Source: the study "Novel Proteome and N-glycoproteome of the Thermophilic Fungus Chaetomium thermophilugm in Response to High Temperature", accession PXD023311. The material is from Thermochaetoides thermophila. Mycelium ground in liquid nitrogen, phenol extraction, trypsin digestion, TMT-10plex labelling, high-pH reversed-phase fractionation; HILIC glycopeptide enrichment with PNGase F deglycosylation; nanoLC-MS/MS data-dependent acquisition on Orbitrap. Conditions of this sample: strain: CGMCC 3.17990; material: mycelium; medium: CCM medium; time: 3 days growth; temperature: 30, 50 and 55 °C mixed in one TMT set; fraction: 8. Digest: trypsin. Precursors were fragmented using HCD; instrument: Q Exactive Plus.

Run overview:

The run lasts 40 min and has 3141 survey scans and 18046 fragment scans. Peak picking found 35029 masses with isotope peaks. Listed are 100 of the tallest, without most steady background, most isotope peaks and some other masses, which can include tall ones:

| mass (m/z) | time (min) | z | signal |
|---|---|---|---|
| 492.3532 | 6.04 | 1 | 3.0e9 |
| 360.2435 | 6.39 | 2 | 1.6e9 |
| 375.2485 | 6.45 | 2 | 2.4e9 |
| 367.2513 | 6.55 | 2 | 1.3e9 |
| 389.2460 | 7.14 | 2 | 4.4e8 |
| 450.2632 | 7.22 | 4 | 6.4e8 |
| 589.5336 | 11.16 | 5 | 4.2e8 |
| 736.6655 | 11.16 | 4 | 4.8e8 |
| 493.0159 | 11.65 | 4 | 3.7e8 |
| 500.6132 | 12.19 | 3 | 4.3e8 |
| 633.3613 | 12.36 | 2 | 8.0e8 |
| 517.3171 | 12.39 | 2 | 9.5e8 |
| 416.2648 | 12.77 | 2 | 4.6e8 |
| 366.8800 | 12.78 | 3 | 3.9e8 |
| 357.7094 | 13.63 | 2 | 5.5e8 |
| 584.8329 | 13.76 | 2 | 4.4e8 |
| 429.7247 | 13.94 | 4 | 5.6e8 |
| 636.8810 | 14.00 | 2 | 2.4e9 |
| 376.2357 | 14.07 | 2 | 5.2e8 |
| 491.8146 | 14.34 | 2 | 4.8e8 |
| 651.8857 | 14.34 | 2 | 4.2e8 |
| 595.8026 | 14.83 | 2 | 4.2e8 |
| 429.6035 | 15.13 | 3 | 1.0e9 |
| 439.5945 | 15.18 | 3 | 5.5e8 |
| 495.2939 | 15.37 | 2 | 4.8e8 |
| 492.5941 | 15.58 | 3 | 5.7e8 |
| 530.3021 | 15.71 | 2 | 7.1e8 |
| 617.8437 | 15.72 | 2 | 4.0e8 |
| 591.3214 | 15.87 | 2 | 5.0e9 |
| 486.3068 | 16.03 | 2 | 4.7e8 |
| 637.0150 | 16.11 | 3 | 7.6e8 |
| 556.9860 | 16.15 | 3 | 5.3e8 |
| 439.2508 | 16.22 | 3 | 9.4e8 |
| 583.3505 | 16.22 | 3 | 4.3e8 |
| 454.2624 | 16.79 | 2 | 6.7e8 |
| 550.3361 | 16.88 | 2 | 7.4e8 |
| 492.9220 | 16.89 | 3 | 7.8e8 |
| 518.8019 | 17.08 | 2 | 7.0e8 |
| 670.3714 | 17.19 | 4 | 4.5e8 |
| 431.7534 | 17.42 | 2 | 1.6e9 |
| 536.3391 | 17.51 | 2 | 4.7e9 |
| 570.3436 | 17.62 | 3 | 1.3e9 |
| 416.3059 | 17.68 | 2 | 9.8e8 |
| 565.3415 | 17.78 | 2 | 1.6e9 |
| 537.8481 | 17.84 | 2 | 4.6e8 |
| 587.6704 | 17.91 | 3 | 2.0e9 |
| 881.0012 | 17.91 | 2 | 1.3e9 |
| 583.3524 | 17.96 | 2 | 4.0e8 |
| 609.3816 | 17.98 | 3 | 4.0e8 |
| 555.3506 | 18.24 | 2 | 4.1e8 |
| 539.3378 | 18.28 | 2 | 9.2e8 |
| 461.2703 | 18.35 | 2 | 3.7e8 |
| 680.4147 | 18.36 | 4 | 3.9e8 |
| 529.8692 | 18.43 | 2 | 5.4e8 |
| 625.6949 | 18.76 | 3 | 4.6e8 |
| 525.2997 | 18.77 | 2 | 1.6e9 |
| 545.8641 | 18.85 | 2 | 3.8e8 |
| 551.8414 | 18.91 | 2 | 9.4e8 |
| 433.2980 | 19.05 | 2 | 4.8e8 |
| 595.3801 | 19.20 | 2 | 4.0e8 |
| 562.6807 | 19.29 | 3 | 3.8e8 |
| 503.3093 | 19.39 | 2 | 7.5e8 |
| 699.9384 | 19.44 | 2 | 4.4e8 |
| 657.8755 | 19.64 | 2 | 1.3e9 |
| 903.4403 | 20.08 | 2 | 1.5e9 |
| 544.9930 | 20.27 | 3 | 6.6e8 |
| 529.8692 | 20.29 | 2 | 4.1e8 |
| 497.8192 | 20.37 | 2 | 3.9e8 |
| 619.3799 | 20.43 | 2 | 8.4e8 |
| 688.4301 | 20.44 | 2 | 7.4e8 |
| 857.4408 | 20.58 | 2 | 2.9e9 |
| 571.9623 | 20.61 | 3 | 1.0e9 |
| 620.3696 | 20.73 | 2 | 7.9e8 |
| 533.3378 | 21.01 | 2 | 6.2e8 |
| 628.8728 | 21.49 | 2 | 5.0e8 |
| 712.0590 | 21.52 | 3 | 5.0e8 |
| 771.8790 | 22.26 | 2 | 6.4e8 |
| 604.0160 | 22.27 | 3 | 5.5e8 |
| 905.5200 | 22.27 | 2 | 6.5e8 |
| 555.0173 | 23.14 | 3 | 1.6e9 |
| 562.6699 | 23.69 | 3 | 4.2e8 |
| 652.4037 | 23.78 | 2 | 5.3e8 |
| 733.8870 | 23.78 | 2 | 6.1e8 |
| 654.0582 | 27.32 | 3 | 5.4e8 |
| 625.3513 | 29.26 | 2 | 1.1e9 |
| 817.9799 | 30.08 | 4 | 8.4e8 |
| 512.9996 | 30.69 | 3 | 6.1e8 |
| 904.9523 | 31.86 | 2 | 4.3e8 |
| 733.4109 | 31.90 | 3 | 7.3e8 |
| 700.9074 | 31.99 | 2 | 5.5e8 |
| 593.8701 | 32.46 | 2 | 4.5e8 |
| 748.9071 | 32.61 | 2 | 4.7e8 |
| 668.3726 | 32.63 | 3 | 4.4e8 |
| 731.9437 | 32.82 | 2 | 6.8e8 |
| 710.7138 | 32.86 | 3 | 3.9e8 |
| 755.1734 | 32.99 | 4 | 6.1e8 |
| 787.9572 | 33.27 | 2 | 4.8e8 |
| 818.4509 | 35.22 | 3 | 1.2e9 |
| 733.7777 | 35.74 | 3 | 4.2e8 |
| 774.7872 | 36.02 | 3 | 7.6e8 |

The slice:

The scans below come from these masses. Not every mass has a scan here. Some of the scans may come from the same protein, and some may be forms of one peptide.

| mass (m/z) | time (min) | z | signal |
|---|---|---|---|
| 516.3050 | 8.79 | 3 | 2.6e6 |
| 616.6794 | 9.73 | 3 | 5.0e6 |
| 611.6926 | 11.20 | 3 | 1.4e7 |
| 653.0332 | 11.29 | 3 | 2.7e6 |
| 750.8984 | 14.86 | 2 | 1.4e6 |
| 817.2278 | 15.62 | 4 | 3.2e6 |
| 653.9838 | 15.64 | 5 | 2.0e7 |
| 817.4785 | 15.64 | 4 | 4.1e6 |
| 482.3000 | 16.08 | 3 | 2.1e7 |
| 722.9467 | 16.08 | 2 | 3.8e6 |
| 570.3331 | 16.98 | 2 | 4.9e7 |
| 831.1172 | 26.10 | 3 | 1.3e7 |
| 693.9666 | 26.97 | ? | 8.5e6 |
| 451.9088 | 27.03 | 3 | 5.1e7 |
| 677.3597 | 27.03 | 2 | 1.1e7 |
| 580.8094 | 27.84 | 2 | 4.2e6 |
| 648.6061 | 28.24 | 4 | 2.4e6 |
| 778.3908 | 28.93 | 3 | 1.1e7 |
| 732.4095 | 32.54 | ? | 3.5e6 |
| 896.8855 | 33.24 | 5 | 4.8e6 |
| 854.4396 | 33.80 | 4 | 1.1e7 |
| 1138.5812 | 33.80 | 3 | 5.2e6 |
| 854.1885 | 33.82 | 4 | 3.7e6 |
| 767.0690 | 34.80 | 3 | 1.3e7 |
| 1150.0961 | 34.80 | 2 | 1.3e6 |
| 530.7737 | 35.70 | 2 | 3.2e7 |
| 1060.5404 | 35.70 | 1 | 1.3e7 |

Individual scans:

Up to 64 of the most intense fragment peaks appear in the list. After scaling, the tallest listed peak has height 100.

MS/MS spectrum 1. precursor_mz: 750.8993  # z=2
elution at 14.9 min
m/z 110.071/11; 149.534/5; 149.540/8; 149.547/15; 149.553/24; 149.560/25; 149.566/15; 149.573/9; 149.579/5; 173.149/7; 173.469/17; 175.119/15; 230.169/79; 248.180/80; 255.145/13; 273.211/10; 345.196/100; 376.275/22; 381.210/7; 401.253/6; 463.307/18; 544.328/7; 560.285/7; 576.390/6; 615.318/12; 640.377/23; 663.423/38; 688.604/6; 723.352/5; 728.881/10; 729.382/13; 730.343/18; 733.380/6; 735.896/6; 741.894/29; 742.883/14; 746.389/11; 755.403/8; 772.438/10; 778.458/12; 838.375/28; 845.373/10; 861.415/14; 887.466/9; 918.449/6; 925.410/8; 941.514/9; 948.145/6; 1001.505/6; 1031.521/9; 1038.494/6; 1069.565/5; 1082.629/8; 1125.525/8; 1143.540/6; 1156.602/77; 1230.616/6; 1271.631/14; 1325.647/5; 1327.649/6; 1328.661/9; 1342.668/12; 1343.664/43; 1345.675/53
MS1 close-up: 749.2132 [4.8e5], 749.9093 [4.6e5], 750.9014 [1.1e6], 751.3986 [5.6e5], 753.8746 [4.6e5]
Peak identities: 376.275 y1 +K(tmt); 463.307 y2 +S; 576.390 y3 +I; 663.423 y4 +S; 778.458 y5 +D; 941.514 y6 +Y; 1069.565 y7 +Q; 1156.602 y8 +S; 345.196 b1 +(tmt)-N(deam); 560.285 b3 +SQ; 723.352 b4 +Y; 838.375 b5 +D; 925.410 b6 +S; 1038.494 b7 +I; 1125.525 b8 +S; 381.210 y5-NH3^2+; 741.894 prec-H2O^2+; 230.169 cleaved tag
Best candidate: (tmt)-N(deam)SQYDSISK(tmt)
Match probability: 99%
From: Eukaryotic translation initiation factor 3 subunit L (CTHT_0026930, G0S6U7, Chaetomium thermophilum)

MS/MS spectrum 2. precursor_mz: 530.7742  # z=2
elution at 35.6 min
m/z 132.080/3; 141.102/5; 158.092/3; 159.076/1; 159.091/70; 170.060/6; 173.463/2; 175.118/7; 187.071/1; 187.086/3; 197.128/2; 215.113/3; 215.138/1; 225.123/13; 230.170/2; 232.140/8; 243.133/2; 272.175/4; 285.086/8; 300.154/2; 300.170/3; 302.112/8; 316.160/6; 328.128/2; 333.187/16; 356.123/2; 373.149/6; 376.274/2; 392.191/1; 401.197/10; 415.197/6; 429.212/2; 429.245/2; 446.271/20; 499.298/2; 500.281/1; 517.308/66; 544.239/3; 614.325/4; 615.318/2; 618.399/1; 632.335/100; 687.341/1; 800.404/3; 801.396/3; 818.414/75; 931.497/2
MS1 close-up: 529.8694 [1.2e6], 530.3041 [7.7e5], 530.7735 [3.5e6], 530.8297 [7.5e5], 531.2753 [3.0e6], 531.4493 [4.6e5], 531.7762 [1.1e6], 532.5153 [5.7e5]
Peak identities: 175.118 y1 +R; 232.140 y2 +G; 333.187 y3 +T; 446.271 y4 +L; 517.308 y5 +A; 632.335 y6 +D; 818.414 y7 +W; 931.497 y8 +I; 243.133 b2 +(ac)-SI; 429.212 b3 +W; 544.239 b4 +D; 158.092 y1-NH3; 215.113 y2-NH3; 316.160 y3-NH3; 429.245 y4-NH3; 499.298 y5-H2O; 500.281 y5-NH3; 614.325 y6-H2O; 800.404 y7-H2O; 401.197 y7-NH3^2+; 225.123 b2-H2O; 215.138 a2; 159.076 internal TG; 187.071 internal DA; 272.175 internal IW-CO; 300.154 internal DAL; 300.170 internal IW; 302.112 internal WD; 373.149 internal WDA; 415.197 internal IWD; 159.091 W immonium
Best candidate: (ac)-SIWDALTGR
Match probability: 99%
From: Mitochondrial import inner membrane translocase subunit tim23 (CTHT_0024480, G0S5E1, Chaetomium thermophilum)

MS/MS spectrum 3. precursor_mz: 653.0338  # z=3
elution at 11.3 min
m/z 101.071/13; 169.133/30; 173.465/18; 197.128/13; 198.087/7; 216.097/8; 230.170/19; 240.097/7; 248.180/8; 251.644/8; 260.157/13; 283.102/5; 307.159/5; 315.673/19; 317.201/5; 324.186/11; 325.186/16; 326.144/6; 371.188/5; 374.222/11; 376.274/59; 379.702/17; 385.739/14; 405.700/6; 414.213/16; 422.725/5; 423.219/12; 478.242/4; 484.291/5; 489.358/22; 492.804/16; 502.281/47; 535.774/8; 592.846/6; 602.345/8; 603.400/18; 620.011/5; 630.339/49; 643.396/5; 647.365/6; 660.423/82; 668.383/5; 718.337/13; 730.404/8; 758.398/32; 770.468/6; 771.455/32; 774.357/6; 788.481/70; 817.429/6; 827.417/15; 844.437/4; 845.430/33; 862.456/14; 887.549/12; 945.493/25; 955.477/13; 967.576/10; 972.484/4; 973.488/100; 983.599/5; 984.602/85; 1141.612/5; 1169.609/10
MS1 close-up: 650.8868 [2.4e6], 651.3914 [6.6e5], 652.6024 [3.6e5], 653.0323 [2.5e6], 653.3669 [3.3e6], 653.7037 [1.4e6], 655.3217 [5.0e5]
Peak identities: 376.274 y1 +K(tmt); 489.358 y2 +I; 603.400 y3 +N; 660.423 y4 +G; 788.481 y5 +Q; 887.549 y6 +V; 984.602 y7 +P; 492.804 y7^2+; 317.201 b1 +(tmt)-S; 374.222 b2 +G; 502.281 b3 +Q; 630.339 b4 +Q; 758.398 b5 +Q; 845.430 b6 +S; 973.488 b7 +Q; 1169.609 b9 +PV; 643.396 y4-NH3; 771.455 y5-NH3; 967.576 y7-NH3; 484.291 y7-NH3^2+; 827.417 b6-H2O; 955.477 b7-H2O; 602.345 a4; 730.404 a5; 817.429 a6; 945.493 a7; 1141.612 a9; 169.133 internal PV-CO; 197.128 internal PV; 198.087 internal QS-H2O; 216.097 internal QS; 325.186 internal QPV; 101.071 Q immonium; 230.170 cleaved tag
Best candidate: (tmt)-SGQQQSQPVQGNIK(tmt)
Match probability: 99%
From: Amidophosphoribosyltransferase-like protein (CTHT_0065840, G0SGC6, Chaetomium thermophilum)

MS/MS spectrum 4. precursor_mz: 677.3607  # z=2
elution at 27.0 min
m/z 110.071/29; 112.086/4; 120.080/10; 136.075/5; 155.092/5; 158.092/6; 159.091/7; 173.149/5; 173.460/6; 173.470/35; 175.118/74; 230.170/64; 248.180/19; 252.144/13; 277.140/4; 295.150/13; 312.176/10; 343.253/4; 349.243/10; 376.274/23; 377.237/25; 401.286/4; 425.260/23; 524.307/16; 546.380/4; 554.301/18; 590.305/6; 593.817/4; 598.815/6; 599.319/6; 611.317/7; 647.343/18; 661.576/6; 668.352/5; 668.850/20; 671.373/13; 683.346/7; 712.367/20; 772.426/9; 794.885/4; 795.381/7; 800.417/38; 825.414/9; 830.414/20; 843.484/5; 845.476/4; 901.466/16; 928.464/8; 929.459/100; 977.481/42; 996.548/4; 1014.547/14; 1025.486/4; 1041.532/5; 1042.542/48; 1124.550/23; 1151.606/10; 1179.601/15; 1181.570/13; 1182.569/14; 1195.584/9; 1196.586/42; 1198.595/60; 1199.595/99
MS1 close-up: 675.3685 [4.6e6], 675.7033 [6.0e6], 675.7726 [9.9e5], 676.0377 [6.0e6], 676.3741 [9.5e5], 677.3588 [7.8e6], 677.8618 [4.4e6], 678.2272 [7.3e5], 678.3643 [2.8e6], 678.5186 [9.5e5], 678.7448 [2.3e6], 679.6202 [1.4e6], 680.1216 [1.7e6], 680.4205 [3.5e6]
Peak identities: 175.118 y1 +R; 312.176 y2 +H; 425.260 y3 +I; 554.301 y4 +E; 683.346 y5 +E; 830.414 y6 +F; 977.481 y7 +F; 377.237 b1 +(tmt)-F; 524.307 b2 +F; 671.373 b3 +F; 800.417 b4 +E; 929.459 b5 +E; 1042.542 b6 +I; 1179.601 b7 +H; 590.305 b7^2+; 158.092 y1-NH3; 295.150 y2-NH3; 349.243 a1; 772.426 a4; 901.466 a5; 1014.547 a6; 1151.606 a7; 668.352 prec-H2O^2+; 668.850 prec-NH3^2+; 110.071 H immonium; 112.086 R-NH3 immonium; 120.080 F immonium; 230.170 cleaved tag
Best candidate: (tmt)-FFFEEIHR
Match probability: 99%
From: Uroporphyrinogen decarboxylase (CTHT_0053660, G0SBI1, Chaetomium thermophilum)

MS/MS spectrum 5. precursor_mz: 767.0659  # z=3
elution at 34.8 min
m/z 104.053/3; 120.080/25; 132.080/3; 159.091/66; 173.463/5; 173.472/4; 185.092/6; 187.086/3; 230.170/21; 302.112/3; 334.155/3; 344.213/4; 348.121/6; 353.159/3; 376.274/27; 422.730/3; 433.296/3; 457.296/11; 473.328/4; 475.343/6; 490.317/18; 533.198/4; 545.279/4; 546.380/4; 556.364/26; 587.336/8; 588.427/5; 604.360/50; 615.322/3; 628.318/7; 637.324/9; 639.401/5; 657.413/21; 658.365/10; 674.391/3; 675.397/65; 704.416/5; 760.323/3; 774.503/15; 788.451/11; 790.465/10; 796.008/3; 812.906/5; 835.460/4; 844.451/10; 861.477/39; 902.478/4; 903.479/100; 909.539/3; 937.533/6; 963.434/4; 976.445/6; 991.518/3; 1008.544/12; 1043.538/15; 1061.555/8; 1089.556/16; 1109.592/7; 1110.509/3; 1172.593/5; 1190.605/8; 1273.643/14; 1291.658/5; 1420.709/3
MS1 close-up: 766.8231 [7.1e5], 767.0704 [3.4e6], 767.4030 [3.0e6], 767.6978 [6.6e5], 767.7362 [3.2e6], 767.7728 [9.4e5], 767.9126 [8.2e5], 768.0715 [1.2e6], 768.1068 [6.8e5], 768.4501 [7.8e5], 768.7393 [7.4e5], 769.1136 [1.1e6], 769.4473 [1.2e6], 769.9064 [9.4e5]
Peak identities: 376.274 y1 +K(tmt); 490.317 y2 +N; 604.360 y3 +N; 675.397 y4 +A; 861.477 y5 +W; 1008.544 y6 +F; 1109.592 y7 +T; 344.213 b1 +(tmt)-N; 457.296 b2 +I; 556.364 b3 +V; 657.413 b4 +T; 788.451 b5 +M; 903.479 b6 +D; 1089.556 b7 +W; 1190.605 b8 +T; 1291.658 b9 +T; 587.336 y3-NH3; 658.365 y4-NH3; 844.451 y5-NH3; 422.730 y5-NH3^2+; 991.518 y6-NH3; 639.401 b4-H2O; 1172.593 b8-H2O; 1273.643 b9-H2O; 1420.709 b10-H2O; 1061.555 a7; 302.112 internal DW; 334.155 internal FW; 348.121 internal TMD; 104.053 M immonium; 120.080 F immonium; 159.091 W immonium; 230.170 cleaved tag
Best candidate: (tmt)-NIVTMDWTTFWANNK(tmt)
Match probability: 99%
From: glutamate--tRNA ligase (CTHT_0024950, G0S5P0, Chaetomium thermophilum)

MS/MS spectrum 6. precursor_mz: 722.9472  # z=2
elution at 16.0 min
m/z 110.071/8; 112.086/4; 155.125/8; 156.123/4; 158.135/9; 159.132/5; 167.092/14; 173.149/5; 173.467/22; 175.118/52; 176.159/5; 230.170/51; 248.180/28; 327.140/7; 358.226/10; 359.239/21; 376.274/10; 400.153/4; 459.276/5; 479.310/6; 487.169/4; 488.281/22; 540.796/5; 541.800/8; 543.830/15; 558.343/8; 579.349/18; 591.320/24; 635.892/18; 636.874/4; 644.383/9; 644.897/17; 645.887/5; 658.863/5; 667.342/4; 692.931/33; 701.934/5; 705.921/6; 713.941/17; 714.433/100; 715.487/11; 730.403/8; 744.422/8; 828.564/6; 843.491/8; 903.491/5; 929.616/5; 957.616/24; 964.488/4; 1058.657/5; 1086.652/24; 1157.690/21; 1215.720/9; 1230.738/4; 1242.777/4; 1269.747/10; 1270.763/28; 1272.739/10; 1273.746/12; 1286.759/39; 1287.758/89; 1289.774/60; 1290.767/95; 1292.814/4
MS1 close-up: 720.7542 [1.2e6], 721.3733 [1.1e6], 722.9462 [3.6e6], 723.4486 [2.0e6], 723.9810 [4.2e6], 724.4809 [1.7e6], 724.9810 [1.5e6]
Peak identities: 175.118 y1 +R; 359.239 y3 +AL; 488.281 y4 +E; 730.403 y6 +LE; 358.226 b1 +(tmt)-Q; 715.487 b2 +K(tmt); 828.564 b3 +L; 957.616 b4 +E; 479.310 b4^2+; 1086.652 b5 +E; 543.830 b5^2+; 1157.690 b6 +A; 579.349 b6^2+; 1270.763 b7 +L; 635.892 b7^2+; 929.616 a4; 1058.657 a5; 1242.777 a7; 713.941 prec-H2O^2+; 714.433 prec-NH3^2+; 112.086 R-NH3 immonium; 230.170 cleaved tag
Best candidate: (tmt)-QK(tmt)LEEALR
Match probability: 99%
From: Transcriptional activator HAP2 (CTHT_0003560, G0RZN2, Chaetomium thermophilum)

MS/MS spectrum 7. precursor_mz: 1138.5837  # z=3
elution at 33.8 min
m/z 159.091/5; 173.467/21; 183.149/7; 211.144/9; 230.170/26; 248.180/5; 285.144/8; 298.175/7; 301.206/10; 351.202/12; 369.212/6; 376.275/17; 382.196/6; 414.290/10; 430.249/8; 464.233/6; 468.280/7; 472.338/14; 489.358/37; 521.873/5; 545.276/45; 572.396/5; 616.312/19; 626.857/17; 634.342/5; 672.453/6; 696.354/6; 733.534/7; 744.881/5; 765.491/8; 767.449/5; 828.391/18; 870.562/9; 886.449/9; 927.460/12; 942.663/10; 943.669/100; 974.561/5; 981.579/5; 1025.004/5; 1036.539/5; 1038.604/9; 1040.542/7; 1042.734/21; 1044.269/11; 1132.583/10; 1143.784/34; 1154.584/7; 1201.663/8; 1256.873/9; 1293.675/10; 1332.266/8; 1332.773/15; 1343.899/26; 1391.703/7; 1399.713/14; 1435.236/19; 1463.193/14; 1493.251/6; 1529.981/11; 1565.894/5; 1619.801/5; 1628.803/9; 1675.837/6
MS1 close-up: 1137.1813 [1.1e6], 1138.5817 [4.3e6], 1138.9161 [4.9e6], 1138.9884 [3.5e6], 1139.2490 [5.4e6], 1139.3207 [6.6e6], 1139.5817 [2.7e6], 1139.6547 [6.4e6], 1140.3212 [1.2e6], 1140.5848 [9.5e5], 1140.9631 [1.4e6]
Peak identities: 376.275 y1 +K(tmt); 489.358 y2 +L; 767.449 y4 +YD; 626.857 y8^2+; 886.449 y13^2+; 1293.675 y20^2+; 1399.713 y22^2+ +PD; 1435.236 y23^2+ +A; 301.206 b1 +(tmt)-A; 430.249 b2 +E; 545.276 b3 +D; 616.312 b4 +A; 828.391 b6 +PD; 927.460 b7 +V; 1040.542 b8 +L; 1154.584 b9 +N; 1463.193 b24^2+; 1132.583 prec-H2O^3+; 230.170 cleaved tag
Best candidate: (tmt)-AEDAPDVLNLVFESSETDRISEYDLK(tmt)
Match probability: 99%
From: Proliferating cell nuclear antigen (CTHT_0061010, G0SF70, Chaetomium thermophilum)

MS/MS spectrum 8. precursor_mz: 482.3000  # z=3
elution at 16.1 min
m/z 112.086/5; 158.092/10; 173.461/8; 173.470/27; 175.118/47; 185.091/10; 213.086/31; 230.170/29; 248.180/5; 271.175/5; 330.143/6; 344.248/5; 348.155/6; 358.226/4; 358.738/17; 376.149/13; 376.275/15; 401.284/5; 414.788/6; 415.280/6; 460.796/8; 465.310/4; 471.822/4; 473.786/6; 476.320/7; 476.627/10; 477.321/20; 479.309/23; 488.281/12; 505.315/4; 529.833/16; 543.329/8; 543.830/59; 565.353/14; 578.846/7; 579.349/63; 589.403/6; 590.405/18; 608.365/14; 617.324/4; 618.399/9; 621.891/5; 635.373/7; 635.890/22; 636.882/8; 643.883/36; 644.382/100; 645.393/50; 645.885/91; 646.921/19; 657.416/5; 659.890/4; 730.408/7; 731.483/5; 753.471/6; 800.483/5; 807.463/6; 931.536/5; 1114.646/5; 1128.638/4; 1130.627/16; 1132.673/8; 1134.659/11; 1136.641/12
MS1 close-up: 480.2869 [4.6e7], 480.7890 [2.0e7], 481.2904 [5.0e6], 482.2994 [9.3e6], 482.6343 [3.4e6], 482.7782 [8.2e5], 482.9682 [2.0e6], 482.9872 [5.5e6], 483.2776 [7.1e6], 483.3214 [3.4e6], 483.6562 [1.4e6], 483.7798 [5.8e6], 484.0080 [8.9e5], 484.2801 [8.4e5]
The same neutral mass as scan 6, in a different charge state and at about the same time. Shared peaks include that scan's b1, b4^2+, b5^2+, b6^2+, b7^2+, y1, y4 and y6.
Peak identities: 175.118 y1 +R; 488.281 y4 +EAL; 617.324 y5 +E; 730.408 y6 +L; 358.226 b1 +(tmt)-Q; 414.788 b3^2+ +K(tmt)L; 479.309 b4^2+ +E; 543.830 b5^2+ +E; 579.349 b6^2+ +A; 635.890 b7^2+ +L; 158.092 y1-NH3; 271.175 y2-NH3; 476.627 prec-NH3^3+; 112.086 R-NH3 immonium; 230.170 cleaved tag
Best candidate: (tmt)-QK(tmt)LEEALR
Match probability: 99%
From: Transcriptional activator HAP2 (CTHT_0003560, G0RZN2, Chaetomium thermophilum)

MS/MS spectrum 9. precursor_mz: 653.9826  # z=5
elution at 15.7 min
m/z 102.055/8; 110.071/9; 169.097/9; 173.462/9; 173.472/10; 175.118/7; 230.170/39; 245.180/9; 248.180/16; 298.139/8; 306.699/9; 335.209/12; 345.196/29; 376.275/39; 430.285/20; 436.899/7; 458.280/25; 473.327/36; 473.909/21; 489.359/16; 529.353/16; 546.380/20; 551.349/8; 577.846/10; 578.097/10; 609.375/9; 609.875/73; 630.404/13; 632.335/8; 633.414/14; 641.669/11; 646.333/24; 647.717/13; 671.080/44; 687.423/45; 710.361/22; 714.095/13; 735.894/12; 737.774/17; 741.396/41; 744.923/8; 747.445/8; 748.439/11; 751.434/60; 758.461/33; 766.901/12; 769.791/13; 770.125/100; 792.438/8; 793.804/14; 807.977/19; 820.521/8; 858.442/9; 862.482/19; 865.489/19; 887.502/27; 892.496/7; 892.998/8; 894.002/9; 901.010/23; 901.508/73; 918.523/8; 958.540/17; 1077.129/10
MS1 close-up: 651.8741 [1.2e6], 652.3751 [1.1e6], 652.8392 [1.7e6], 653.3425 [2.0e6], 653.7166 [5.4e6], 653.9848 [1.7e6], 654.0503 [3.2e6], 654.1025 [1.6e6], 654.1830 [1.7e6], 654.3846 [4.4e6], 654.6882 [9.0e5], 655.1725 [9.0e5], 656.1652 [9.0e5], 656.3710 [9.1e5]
Peak identities: 376.275 y1 +K(tmt); 473.327 y2 +P; 820.521 y5 +PLH; 671.080 y11^3+; 714.095 y12^3+ +E; 737.774 y13^3+ +A; 770.125 y14^3+ +P; 793.804 y15^3+ +A; 430.285 b2 +(tmt)-VT; 529.353 b3 +V; 630.404 b4 +T; 687.423 b5 +G; 758.461 b6 +A; 887.502 b7 +E; 958.540 b8 +A; 298.139 internal EAP; 102.055 E immonium; 110.071 H immonium; 230.170 cleaved tag
Best candidate: (tmt)-VTVTGAEAPAEPYK(tmt)SEK(tmt)PLHPK(tmt)
Match probability: 99%
From: glutamate--tRNA ligase (CTHT_0024950, G0S5P0, Chaetomium thermophilum)

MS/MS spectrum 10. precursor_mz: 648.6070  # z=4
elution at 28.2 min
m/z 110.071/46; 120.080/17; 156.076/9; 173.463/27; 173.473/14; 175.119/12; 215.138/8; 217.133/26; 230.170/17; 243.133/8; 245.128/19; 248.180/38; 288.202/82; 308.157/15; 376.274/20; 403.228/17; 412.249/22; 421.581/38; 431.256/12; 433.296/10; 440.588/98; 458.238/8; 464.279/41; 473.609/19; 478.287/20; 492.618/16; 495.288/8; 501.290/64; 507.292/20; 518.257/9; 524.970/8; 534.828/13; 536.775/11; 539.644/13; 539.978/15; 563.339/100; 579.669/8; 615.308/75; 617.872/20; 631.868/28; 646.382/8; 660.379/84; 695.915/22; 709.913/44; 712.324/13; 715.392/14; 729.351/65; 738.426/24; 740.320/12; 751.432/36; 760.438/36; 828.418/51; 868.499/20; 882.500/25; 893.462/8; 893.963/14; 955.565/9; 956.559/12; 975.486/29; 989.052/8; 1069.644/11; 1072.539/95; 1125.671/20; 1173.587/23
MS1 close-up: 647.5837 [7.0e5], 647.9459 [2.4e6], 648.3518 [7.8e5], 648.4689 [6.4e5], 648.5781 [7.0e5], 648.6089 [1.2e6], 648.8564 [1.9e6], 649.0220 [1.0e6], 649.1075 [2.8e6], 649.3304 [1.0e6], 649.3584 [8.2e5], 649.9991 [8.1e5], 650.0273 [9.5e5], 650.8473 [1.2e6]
Peak identities: 175.119 y1 +R; 288.202 y2 +L; 403.228 y3 +D; 518.257 y4 +D; 615.308 y5 +P; 308.157 y5^2+; 729.351 y6 +N; 828.418 y7 +V; 975.486 y8 +F; 1072.539 y9 +P; 536.775 y9^2+; 1173.587 y10 +T; 955.565 b6; 478.287 b6^2+; 534.828 b7^2+ +L; 1125.671 b8 +G; 563.339 b8^2+; 631.868 b9^2+ +H; 421.581 b9^3+; 660.379 b10^2+ +G; 440.588 b10^3+; 709.913 b11^2+ +V; 473.609 b11^3+; 760.438 b12^2+ +T; 507.292 b12^3+; 539.644 b13^3+ +P; 882.500 b14^2+ +F; 989.052 b16^2+ +VN; 712.324 y6-NH3; 751.432 b12-H2O^2+; 217.133 internal PF-CO; 245.128 internal PF; 458.238 internal PFVN; 110.071 H immonium; 120.080 F immonium; 230.170 cleaved tag; 539.978 b13^3+ iso1
Best candidate: (tmt)-RGWIVNLGHGVTPFVNPDDLR
Match probability: 99%
From: Uroporphyrinogen decarboxylase (CTHT_0053660, G0SBI1, Chaetomium thermophilum)

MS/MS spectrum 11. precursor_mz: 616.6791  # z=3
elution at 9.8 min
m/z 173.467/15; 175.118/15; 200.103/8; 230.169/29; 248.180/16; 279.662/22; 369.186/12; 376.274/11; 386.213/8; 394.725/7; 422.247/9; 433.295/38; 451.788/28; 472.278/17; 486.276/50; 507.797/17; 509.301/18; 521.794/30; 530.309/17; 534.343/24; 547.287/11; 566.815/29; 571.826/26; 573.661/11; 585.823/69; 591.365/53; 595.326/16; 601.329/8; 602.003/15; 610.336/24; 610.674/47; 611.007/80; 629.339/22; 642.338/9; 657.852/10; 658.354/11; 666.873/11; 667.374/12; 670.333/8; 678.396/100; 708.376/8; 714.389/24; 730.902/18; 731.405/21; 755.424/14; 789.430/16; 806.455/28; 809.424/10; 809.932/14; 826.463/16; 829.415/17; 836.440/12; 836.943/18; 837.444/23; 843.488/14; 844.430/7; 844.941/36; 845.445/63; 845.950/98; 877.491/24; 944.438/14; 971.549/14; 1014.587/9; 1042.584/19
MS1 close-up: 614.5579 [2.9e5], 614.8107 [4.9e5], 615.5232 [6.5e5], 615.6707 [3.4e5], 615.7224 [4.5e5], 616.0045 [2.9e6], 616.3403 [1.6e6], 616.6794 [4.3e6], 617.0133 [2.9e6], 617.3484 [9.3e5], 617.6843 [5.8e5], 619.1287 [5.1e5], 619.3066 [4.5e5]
Peak identities: 376.274 y1 +K(tmt); 433.295 y2 +G; 534.343 y3 +T; 591.365 y4 +G; 678.396 y5 +S; 806.455 y6 +Q; 877.491 y7 +A; 279.662 b3^2+ +(tmt)-GRD; 843.488 b6 +TIA; 422.247 b6^2+; 971.549 b7 +Q; 486.276 b7^2+; 1042.584 b8 +A; 521.794 b8^2+; 585.823 b9^2+ +Q; 629.339 b10^2+ +S; 657.852 b11^2+ +G; 708.376 b12^2+ +T; 789.430 y6-NH3; 394.725 y6-H2O^2+; 642.338 b4-NH3; 755.424 b5-NH3; 826.463 b6-NH3; 1014.587 a8; 610.674 prec-H2O^3+; 611.007 prec-NH3^3+; 200.103 internal AQ; 230.169 cleaved tag; 658.354 b11^2+ iso1
Best candidate: (tmt)-GRDTIAQAQSGTGK(tmt)
Match probability: 99%
From: RNA helicase (CTHT_0027620, G0S768, Chaetomium thermophilum)
Probable co-eluting peptide: (tmt)-TK(tmt)VDDDTVQPNR [z=3] - 175.118 y1; 386.213 y3; 714.389 y6; 829.415 y7; 944.438 y8

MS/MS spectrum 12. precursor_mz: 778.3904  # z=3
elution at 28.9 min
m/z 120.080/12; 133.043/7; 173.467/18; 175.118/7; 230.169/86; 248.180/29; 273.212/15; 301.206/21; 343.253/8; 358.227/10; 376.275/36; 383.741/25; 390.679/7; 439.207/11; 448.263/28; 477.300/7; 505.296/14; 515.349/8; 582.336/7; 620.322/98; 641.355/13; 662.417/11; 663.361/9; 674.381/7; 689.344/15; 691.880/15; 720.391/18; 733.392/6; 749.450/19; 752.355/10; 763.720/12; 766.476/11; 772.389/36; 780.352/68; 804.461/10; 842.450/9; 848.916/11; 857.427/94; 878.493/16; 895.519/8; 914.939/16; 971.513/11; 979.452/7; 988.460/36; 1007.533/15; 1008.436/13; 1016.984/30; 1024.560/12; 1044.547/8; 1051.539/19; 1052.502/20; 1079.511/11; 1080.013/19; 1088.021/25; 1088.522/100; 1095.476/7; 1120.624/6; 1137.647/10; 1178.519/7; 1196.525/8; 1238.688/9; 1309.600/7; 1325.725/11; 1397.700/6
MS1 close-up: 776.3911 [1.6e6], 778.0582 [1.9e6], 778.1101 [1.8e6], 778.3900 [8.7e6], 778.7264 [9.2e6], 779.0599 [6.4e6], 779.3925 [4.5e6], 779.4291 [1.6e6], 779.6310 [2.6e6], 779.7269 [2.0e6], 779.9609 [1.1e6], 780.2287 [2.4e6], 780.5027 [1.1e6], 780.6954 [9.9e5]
Peak identities: -
Best candidate: unassigned

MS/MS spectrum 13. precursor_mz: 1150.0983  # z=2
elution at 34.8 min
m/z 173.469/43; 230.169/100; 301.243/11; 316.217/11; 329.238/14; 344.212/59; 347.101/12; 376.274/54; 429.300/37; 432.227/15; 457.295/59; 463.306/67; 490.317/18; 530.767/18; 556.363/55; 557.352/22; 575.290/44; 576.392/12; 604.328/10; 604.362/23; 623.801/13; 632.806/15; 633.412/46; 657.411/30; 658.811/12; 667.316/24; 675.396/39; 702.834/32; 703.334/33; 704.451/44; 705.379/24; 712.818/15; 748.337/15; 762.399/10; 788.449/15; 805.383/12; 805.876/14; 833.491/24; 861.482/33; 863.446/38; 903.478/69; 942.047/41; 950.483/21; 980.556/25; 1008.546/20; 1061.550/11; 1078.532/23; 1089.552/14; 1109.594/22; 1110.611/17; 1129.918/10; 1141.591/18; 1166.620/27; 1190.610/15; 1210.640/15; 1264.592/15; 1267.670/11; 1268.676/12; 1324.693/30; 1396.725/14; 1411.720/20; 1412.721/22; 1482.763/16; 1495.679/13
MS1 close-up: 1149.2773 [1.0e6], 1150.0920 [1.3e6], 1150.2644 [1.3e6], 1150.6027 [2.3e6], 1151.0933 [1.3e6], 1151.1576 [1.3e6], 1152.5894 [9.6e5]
Same neutral mass as scan 5, in a different charge state and at about the same time. The peaks in common include scan 5's b8, y1, y2, y3, y4, y5, y6 and y7.
Peak identities: 376.274 y1 +K(tmt); 490.317 y2 +N; 604.362 y3 +N; 675.396 y4 +A; 861.482 y5 +W; 1008.546 y6 +F; 1109.594 y7 +T; 1210.640 y8 +T; 1396.725 y9 +W; 344.212 b1 +(tmt)-N; 457.295 b2 +I; 556.363 b3 +V; 657.411 b4 +T; 788.449 b5 +M; 903.478 b6 +D; 1089.552 b7 +W; 1190.610 b8 +T; 316.217 a1; 429.300 a2; 1141.591 prec-NH3^2+; 230.169 cleaved tag
Best candidate: (tmt)-NIVTMDWTTFWANNK(tmt)
Match probability: 99%
From: glutamate--tRNA ligase (CTHT_0024950, G0S5P0, Chaetomium thermophilum)

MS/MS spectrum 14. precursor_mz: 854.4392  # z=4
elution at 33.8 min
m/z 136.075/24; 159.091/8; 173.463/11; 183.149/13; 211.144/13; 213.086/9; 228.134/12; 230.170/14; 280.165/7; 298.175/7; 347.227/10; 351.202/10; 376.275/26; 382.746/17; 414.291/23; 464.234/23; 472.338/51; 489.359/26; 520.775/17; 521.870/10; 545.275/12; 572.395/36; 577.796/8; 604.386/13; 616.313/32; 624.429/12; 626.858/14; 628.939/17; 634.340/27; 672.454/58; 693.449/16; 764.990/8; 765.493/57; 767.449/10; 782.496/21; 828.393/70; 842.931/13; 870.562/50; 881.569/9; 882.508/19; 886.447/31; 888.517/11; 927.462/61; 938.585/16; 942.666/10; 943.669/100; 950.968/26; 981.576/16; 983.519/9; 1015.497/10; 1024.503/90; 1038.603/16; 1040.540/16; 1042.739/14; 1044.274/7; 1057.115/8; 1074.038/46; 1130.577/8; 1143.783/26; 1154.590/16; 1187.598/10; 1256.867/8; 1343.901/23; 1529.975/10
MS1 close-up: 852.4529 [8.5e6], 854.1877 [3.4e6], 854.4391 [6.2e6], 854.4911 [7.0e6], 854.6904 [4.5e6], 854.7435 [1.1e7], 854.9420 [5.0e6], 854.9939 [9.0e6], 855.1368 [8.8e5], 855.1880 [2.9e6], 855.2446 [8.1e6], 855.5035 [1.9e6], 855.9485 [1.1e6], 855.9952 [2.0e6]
Peak identities: 376.275 y1 +K(tmt); 489.359 y2 +L; 604.386 y3 +D; 767.449 y4 +Y; 983.519 y6 +SE; 626.858 y8^2+ +RI; 842.931 y12^2+; 886.447 y13^2+ +S; 950.968 y14^2+ +E; 1024.503 y15^2+ +F; 1074.038 y16^2+ +V; 1130.577 y17^2+ +L; 1187.598 y18^2+ +N; 545.275 b3 +(tmt)-AED; 616.313 b4 +A; 828.393 b6 +PD; 927.462 b7 +V; 1040.540 b8 +L; 1154.590 b9 +N; 1015.497 y15-H2O^2+; 213.086 internal PD; 228.134 internal LN; 136.075 Y immonium; 230.170 cleaved tag
Best candidate: (tmt)-AEDAPDVLNLVFESSETDRISEYDLK(tmt) isolated at M+1
Match probability: 99%
From: Proliferating cell nuclear antigen (CTHT_0061010, G0SF70, Chaetomium thermophilum)

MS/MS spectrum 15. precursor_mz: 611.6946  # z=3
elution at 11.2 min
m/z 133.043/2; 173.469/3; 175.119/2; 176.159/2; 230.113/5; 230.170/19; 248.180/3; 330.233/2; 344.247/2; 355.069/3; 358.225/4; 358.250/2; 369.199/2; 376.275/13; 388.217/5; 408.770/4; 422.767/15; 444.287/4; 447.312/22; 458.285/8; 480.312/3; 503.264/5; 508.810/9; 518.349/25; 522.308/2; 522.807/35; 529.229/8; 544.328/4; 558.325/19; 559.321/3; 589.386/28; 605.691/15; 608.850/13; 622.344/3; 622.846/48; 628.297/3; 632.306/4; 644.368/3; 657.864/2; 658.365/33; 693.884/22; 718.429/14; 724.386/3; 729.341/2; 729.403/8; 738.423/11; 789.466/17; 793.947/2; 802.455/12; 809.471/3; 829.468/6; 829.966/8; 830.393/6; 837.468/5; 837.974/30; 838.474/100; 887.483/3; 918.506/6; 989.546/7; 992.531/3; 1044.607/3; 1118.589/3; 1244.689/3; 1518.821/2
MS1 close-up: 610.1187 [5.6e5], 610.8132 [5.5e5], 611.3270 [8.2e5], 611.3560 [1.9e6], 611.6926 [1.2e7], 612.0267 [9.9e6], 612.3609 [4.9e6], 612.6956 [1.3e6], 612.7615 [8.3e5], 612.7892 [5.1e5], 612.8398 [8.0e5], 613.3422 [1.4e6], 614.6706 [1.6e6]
Peak identities: 376.275 y1 +K(tmt); 447.312 y2 +A; 518.349 y3 +A; 589.386 y4 +A; 718.429 y5 +E; 789.466 y6 +A; 918.506 y7 +E; 989.546 y8 +A; 1118.589 y9 +E; 738.423 y10^2+ +K(tmt); 358.225 b1 +(tmt)-Q; 358.250 b2^2+ +K(tmt); 422.767 b3^2+ +E; 458.285 b4^2+ +A; 1044.607 b5 +E; 522.807 b5^2+; 558.325 b6^2+ +A; 1244.689 b7 +E; 622.846 b7^2+; 658.365 b8^2+ +A; 693.884 b9^2+ +A; 729.403 b10^2+ +A; 330.233 a1; 605.691 prec-H2O^3+; 230.170 cleaved tag
Best candidate: (tmt)-QK(tmt)EAEAEAAAK(tmt)
Match probability: 99%
From: Putative mitochondrion protein (CTHT_0058180, G0SCR7, Chaetomium thermophilum)

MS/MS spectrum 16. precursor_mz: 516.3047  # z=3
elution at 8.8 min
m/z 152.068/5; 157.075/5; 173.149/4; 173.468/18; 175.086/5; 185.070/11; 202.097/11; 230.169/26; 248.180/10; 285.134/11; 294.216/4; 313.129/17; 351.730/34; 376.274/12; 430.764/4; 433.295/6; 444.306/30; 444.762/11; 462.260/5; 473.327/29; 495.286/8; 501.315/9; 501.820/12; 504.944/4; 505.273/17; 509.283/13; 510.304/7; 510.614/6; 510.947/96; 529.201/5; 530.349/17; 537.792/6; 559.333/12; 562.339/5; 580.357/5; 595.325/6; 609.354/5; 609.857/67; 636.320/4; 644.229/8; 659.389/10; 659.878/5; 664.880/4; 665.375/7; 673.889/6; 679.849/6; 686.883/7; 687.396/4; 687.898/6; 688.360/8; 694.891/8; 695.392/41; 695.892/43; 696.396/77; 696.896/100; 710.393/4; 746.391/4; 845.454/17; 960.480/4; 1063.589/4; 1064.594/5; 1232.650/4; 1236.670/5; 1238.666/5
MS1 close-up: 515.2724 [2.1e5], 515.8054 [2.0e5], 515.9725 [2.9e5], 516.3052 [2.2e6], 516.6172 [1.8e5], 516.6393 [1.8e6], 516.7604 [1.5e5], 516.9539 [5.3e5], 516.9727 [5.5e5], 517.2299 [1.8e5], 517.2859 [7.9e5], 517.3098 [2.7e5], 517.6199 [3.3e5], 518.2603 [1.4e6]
Peak identities: 376.274 y1 +K(tmt); 473.327 y2 +P; 530.349 y3 +G; 659.389 y4 +E; 845.454 y6 +GE; 960.480 y7 +D; 294.216 b1^2+ +(tmt)-K(tmt); 351.730 b2^2+ +D; 444.762 b4^2+ +GE; 509.283 b5^2+ +E; 537.792 b6^2+ +G; 510.304 prec-H2O^3+; 230.169 cleaved tag
Best candidate: (tmt)-K(tmt)DGEEGPK(tmt)
Match probability: 99%
From: glutamate--tRNA ligase (CTHT_0024950, G0S5P0, Chaetomium thermophilum)

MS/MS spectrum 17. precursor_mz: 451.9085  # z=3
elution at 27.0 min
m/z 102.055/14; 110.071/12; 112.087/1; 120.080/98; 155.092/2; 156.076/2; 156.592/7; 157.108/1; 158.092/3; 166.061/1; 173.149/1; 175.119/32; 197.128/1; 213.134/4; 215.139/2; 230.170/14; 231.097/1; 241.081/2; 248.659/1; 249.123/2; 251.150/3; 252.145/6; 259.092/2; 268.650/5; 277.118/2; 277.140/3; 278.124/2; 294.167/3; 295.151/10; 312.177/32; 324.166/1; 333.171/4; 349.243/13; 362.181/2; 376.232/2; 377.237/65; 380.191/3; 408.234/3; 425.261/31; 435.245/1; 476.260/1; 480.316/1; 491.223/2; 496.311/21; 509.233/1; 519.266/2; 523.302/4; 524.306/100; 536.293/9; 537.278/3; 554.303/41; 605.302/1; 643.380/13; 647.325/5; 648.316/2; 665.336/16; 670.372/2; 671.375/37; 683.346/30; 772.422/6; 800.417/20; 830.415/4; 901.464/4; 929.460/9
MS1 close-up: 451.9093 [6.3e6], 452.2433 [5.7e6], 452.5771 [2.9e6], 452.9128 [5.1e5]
Same neutral mass as scan 4, in a different charge state and at about the same time. Shared peaks include scan 4's b4, b5, y1, y2, y3, y4, y5 and y6.
Peak identities: 175.119 y1 +R; 312.177 y2 +H; 156.592 y2^2+; 425.261 y3 +I; 213.134 y3^2+; 554.303 y4 +E; 683.346 y5 +E; 830.415 y6 +F; 377.237 b1 +(tmt)-F; 524.306 b2 +F; 671.375 b3 +F; 800.417 b4 +E; 929.460 b5 +E; 157.108 y1-H2O; 158.092 y1-NH3; 294.167 y2-H2O; 295.151 y2-NH3; 408.234 y3-NH3; 536.293 y4-H2O; 537.278 y4-NH3; 268.650 y4-H2O^2+; 665.336 y5-H2O; 333.171 y5-H2O^2+; 349.243 a1; 496.311 a2; 643.380 a3; 772.422 a4; 901.464 a5; 231.097 internal EE-CO; 241.081 internal EE-H2O; 249.123 internal FE-CO; 251.150 internal IH; 259.092 internal EE; 277.118 internal FE; 362.181 internal EIH-H2O; 380.191 internal EIH; 509.233 internal EEIH; 102.055 E immonium; 110.071 H immonium; 112.087 R-NH3 immonium; 120.080 F immonium; 230.170 cleaved tag
Best candidate: (tmt)-FFFEEIHR
Match probability: 99%
From: Uroporphyrinogen decarboxylase (CTHT_0053660, G0SBI1, Chaetomium thermophilum)

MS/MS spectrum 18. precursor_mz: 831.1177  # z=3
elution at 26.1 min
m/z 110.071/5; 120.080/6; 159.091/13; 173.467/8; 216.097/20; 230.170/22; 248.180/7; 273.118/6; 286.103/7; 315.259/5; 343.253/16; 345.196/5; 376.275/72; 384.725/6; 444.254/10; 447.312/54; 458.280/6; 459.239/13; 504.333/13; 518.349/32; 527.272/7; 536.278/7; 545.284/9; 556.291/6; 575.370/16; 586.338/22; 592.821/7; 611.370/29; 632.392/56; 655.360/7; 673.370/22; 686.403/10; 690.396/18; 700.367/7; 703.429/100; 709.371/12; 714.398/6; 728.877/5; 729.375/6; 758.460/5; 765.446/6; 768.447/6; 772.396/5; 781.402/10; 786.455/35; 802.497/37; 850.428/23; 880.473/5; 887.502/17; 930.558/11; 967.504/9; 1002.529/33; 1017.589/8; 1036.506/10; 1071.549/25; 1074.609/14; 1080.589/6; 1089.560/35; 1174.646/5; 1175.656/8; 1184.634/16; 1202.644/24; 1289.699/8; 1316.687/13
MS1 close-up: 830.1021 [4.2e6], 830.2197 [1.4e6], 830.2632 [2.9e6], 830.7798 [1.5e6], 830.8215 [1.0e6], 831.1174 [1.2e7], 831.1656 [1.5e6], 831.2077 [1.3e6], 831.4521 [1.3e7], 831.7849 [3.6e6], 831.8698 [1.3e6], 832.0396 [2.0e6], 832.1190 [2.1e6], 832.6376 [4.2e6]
Peak identities: 376.275 y1 +K(tmt); 447.312 y2 +A; 518.349 y3 +A; 632.392 y4 +N; 703.429 y5 +A; 802.497 y6 +V; 930.558 y7 +Q; 1017.589 y8 +S; 1074.609 y9 +G; 1175.656 y10 +T; 1289.699 y11 +N; 345.196 b1 +(tmt)-D; 458.280 b2 +I; 586.338 b3 +Q; 673.370 b4 +S; 786.455 b5 +L; 887.502 b6 +T; 1002.529 b7 +D; 1089.560 b8 +S; 1202.644 b9 +I; 1316.687 b10 +N; 686.403 y5-NH3; 655.360 b4-H2O; 768.447 b5-H2O; 1071.549 b8-H2O; 1184.634 b9-H2O; 758.460 a5; 1174.646 a9; 216.097 internal QS; 273.118 internal NTG; 230.170 cleaved tag
Best candidate: (tmt)-DIQSLTDSINTGSQVANAAK(tmt)
Match probability: 99%
From: Transcription initiation factor IIB (CTHT_0035020, G0S6N6, Chaetomium thermophilum)

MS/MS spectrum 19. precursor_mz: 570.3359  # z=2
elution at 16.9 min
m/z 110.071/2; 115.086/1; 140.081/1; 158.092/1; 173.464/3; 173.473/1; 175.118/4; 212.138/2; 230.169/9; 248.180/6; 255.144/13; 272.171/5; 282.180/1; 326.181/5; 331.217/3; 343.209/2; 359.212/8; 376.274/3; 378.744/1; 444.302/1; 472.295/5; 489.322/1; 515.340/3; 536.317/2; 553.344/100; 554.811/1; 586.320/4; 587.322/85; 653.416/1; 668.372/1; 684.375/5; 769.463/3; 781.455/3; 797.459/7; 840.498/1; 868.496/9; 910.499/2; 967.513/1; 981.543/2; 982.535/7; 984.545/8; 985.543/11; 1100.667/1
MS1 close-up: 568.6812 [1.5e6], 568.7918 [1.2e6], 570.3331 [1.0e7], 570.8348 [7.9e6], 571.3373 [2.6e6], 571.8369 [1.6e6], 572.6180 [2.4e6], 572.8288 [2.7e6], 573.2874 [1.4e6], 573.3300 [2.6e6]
Peak identities: 175.118 y1 +R; 272.171 y2 +P; 343.209 y3 +A; 553.344 y5 +PI; 668.372 y6 +D; 781.455 y7 +I; 359.212 b1 +(tmt)-E; 472.295 b2 +I; 587.322 b3 +D; 684.375 b4 +P; 797.459 b5 +I; 868.496 b6 +A; 158.092 y1-NH3; 255.144 y2-NH3; 326.181 y3-NH3; 536.317 y5-NH3; 331.217 a1; 444.302 a2; 769.463 a5; 840.498 a6; 282.180 internal PIA; 230.169 cleaved tag
Best candidate: (tmt)-EIDPIAPR
Match probability: 99%
From: glutamate--tRNA ligase (CTHT_0024950, G0S5P0, Chaetomium thermophilum)

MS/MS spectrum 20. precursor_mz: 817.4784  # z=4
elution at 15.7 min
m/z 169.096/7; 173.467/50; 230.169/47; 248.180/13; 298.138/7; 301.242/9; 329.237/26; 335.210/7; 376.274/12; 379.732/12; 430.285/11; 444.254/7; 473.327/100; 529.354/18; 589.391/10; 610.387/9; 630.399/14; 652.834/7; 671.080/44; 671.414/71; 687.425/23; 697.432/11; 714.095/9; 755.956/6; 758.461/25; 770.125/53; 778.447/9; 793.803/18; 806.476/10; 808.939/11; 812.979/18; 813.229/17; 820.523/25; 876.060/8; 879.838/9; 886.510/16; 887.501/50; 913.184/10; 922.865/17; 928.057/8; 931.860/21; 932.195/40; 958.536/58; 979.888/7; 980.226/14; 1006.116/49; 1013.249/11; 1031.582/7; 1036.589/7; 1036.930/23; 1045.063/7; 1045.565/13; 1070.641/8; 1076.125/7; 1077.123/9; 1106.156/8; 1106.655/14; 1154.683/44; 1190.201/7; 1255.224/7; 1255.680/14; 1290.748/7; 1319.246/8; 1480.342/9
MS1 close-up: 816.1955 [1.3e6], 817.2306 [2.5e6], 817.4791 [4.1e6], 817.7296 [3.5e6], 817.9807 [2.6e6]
Peak identities: 376.274 y1 +K(tmt); 473.327 y2 +P; 610.387 y3 +H; 820.523 y5 +PL; 589.391 y6^2+ +K(tmt); 697.432 y8^2+ +SE; 876.060 y9^2+ +K(tmt); 1006.116 y11^2+ +PY; 671.080 y11^3+; 1070.641 y12^2+ +E; 714.095 y12^3+; 1106.156 y13^2+ +A; 1154.683 y14^2+ +P; 770.125 y14^3+; 1190.201 y15^2+ +A; 793.803 y15^3+; 913.184 y19^3+; 979.888 y21^3+ +TV; 329.237 b1 +(tmt)-V; 430.285 b2 +T; 529.354 b3 +V; 630.399 b4 +T; 687.425 b5 +G; 758.461 b6 +A; 887.501 b7 +E; 958.536 b8 +A; 1255.680 b11 +PAE; 1045.063 b16^2+; 931.860 b20^3+; 301.242 a1; 812.979 prec-NH3^4+; 169.096 internal AP; 298.138 internal EAP; 230.169 cleaved tag; 671.414 y11^3+ iso1; 813.229 prec-NH3^4+ iso1; 932.195 b20^3+ iso1; 980.226 y21^3+ iso1; 1045.565 b16^2+ iso1; 1106.655 y13^2+ iso1
Best candidate: (tmt)-VTVTGAEAPAEPYK(tmt)SEK(tmt)PLHPK(tmt) isolated at M+1
Match probability: 99%
From: glutamate--tRNA ligase (CTHT_0024950, G0S5P0, Chaetomium thermophilum)

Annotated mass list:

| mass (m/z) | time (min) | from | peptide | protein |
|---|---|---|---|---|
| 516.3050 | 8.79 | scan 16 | (tmt)-K(tmt)DGEEGPK(tmt) | glutamate--tRNA ligase (G0S5P0) |
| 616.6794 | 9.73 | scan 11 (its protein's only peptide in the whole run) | (tmt)-GRDTIAQAQSGTGK(tmt) | RNA helicase (G0S768) (rests on one peptide) |
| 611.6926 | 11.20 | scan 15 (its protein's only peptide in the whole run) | (tmt)-QK(tmt)EAEAEAAAK(tmt) | Putative mitochondrion protein (G0SCR7) (rests on one peptide) |
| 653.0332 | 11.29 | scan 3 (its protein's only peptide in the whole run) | (tmt)-SGQQQSQPVQGNIK(tmt) | Amidophosphoribosyltransferase-like protein (G0SGC6) (rests on one peptide) |
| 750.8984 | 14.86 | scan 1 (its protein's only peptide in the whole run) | (tmt)-N(deam)SQYDSISK(tmt) | Eukaryotic translation initiation factor 3 subunit L (G0S6U7) (rests on one peptide) |
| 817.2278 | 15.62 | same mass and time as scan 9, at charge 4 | (tmt)-VTVTGAEAPAEPYK(tmt)SEK(tmt)PLHPK(tmt) | glutamate--tRNA ligase (G0S5P0) |
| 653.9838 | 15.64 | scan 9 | (tmt)-VTVTGAEAPAEPYK(tmt)SEK(tmt)PLHPK(tmt) | glutamate--tRNA ligase (G0S5P0) |
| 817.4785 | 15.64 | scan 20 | (tmt)-VTVTGAEAPAEPYK(tmt)SEK(tmt)PLHPK(tmt) isolated at M+1 | glutamate--tRNA ligase (G0S5P0) |
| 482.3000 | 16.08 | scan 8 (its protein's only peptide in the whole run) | (tmt)-QK(tmt)LEEALR | Transcriptional activator HAP2 (G0RZN2) (rests on one peptide) |
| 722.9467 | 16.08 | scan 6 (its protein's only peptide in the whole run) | (tmt)-QK(tmt)LEEALR | Transcriptional activator HAP2 (G0RZN2) (rests on one peptide) |
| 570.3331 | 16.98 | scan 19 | (tmt)-EIDPIAPR | glutamate--tRNA ligase (G0S5P0) |
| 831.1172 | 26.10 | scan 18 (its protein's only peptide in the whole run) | (tmt)-DIQSLTDSINTGSQVANAAK(tmt) | Transcription initiation factor IIB (G0S6N6) (rests on one peptide) |
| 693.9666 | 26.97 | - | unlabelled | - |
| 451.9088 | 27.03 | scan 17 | (tmt)-FFFEEIHR | Uroporphyrinogen decarboxylase (G0SBI1) |
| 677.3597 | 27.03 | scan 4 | (tmt)-FFFEEIHR | Uroporphyrinogen decarboxylase (G0SBI1) |
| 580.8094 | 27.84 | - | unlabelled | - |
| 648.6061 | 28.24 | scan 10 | (tmt)-RGWIVNLGHGVTPFVNPDDLR | Uroporphyrinogen decarboxylase (G0SBI1) |
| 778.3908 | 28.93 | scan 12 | unlabelled | - |
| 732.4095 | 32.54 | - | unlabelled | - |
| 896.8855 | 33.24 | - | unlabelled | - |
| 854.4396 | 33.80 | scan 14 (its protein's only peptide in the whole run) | (tmt)-AEDAPDVLNLVFESSETDRISEYDLK(tmt) isolated at M+1 | CTHT_0061010 (rests on one peptide) |
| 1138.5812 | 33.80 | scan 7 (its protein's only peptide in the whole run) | (tmt)-AEDAPDVLNLVFESSETDRISEYDLK(tmt) | CTHT_0061010 (rests on one peptide) |
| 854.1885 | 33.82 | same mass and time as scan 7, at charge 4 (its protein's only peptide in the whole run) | (tmt)-AEDAPDVLNLVFESSETDRISEYDLK(tmt) | CTHT_0061010 (rests on one peptide) |
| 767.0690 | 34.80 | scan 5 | (tmt)-NIVTMDWTTFWANNK(tmt) | glutamate--tRNA ligase (G0S5P0) |
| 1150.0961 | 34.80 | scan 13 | (tmt)-NIVTMDWTTFWANNK(tmt) | glutamate--tRNA ligase (G0S5P0) |
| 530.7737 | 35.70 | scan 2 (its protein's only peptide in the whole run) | (ac)-SIWDALTGR | Mitochondrial import inner membrane translocase subunit tim23 (G0S5E1) (rests on one peptide) |
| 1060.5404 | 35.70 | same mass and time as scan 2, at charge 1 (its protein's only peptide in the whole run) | (ac)-SIWDALTGR | Mitochondrial import inner membrane translocase subunit tim23 (G0S5E1) (rests on one peptide) |

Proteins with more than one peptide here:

- Scans 4, 10 and 17: 2 peptides of Uroporphyrinogen decarboxylase (CTHT_0053660, G0SBI1, Chaetomium thermophilum). These scans cover residues 336-364 of its 372 residues.
- Scans 5, 9, 13, 16, 19 and 20: 4 peptides of glutamate--tRNA ligase (CTHT_0024950, G0S5P0, Chaetomium thermophilum). These scans cover residues 408-422, 424-431, 443-464 and 613-620 of its 637 residues.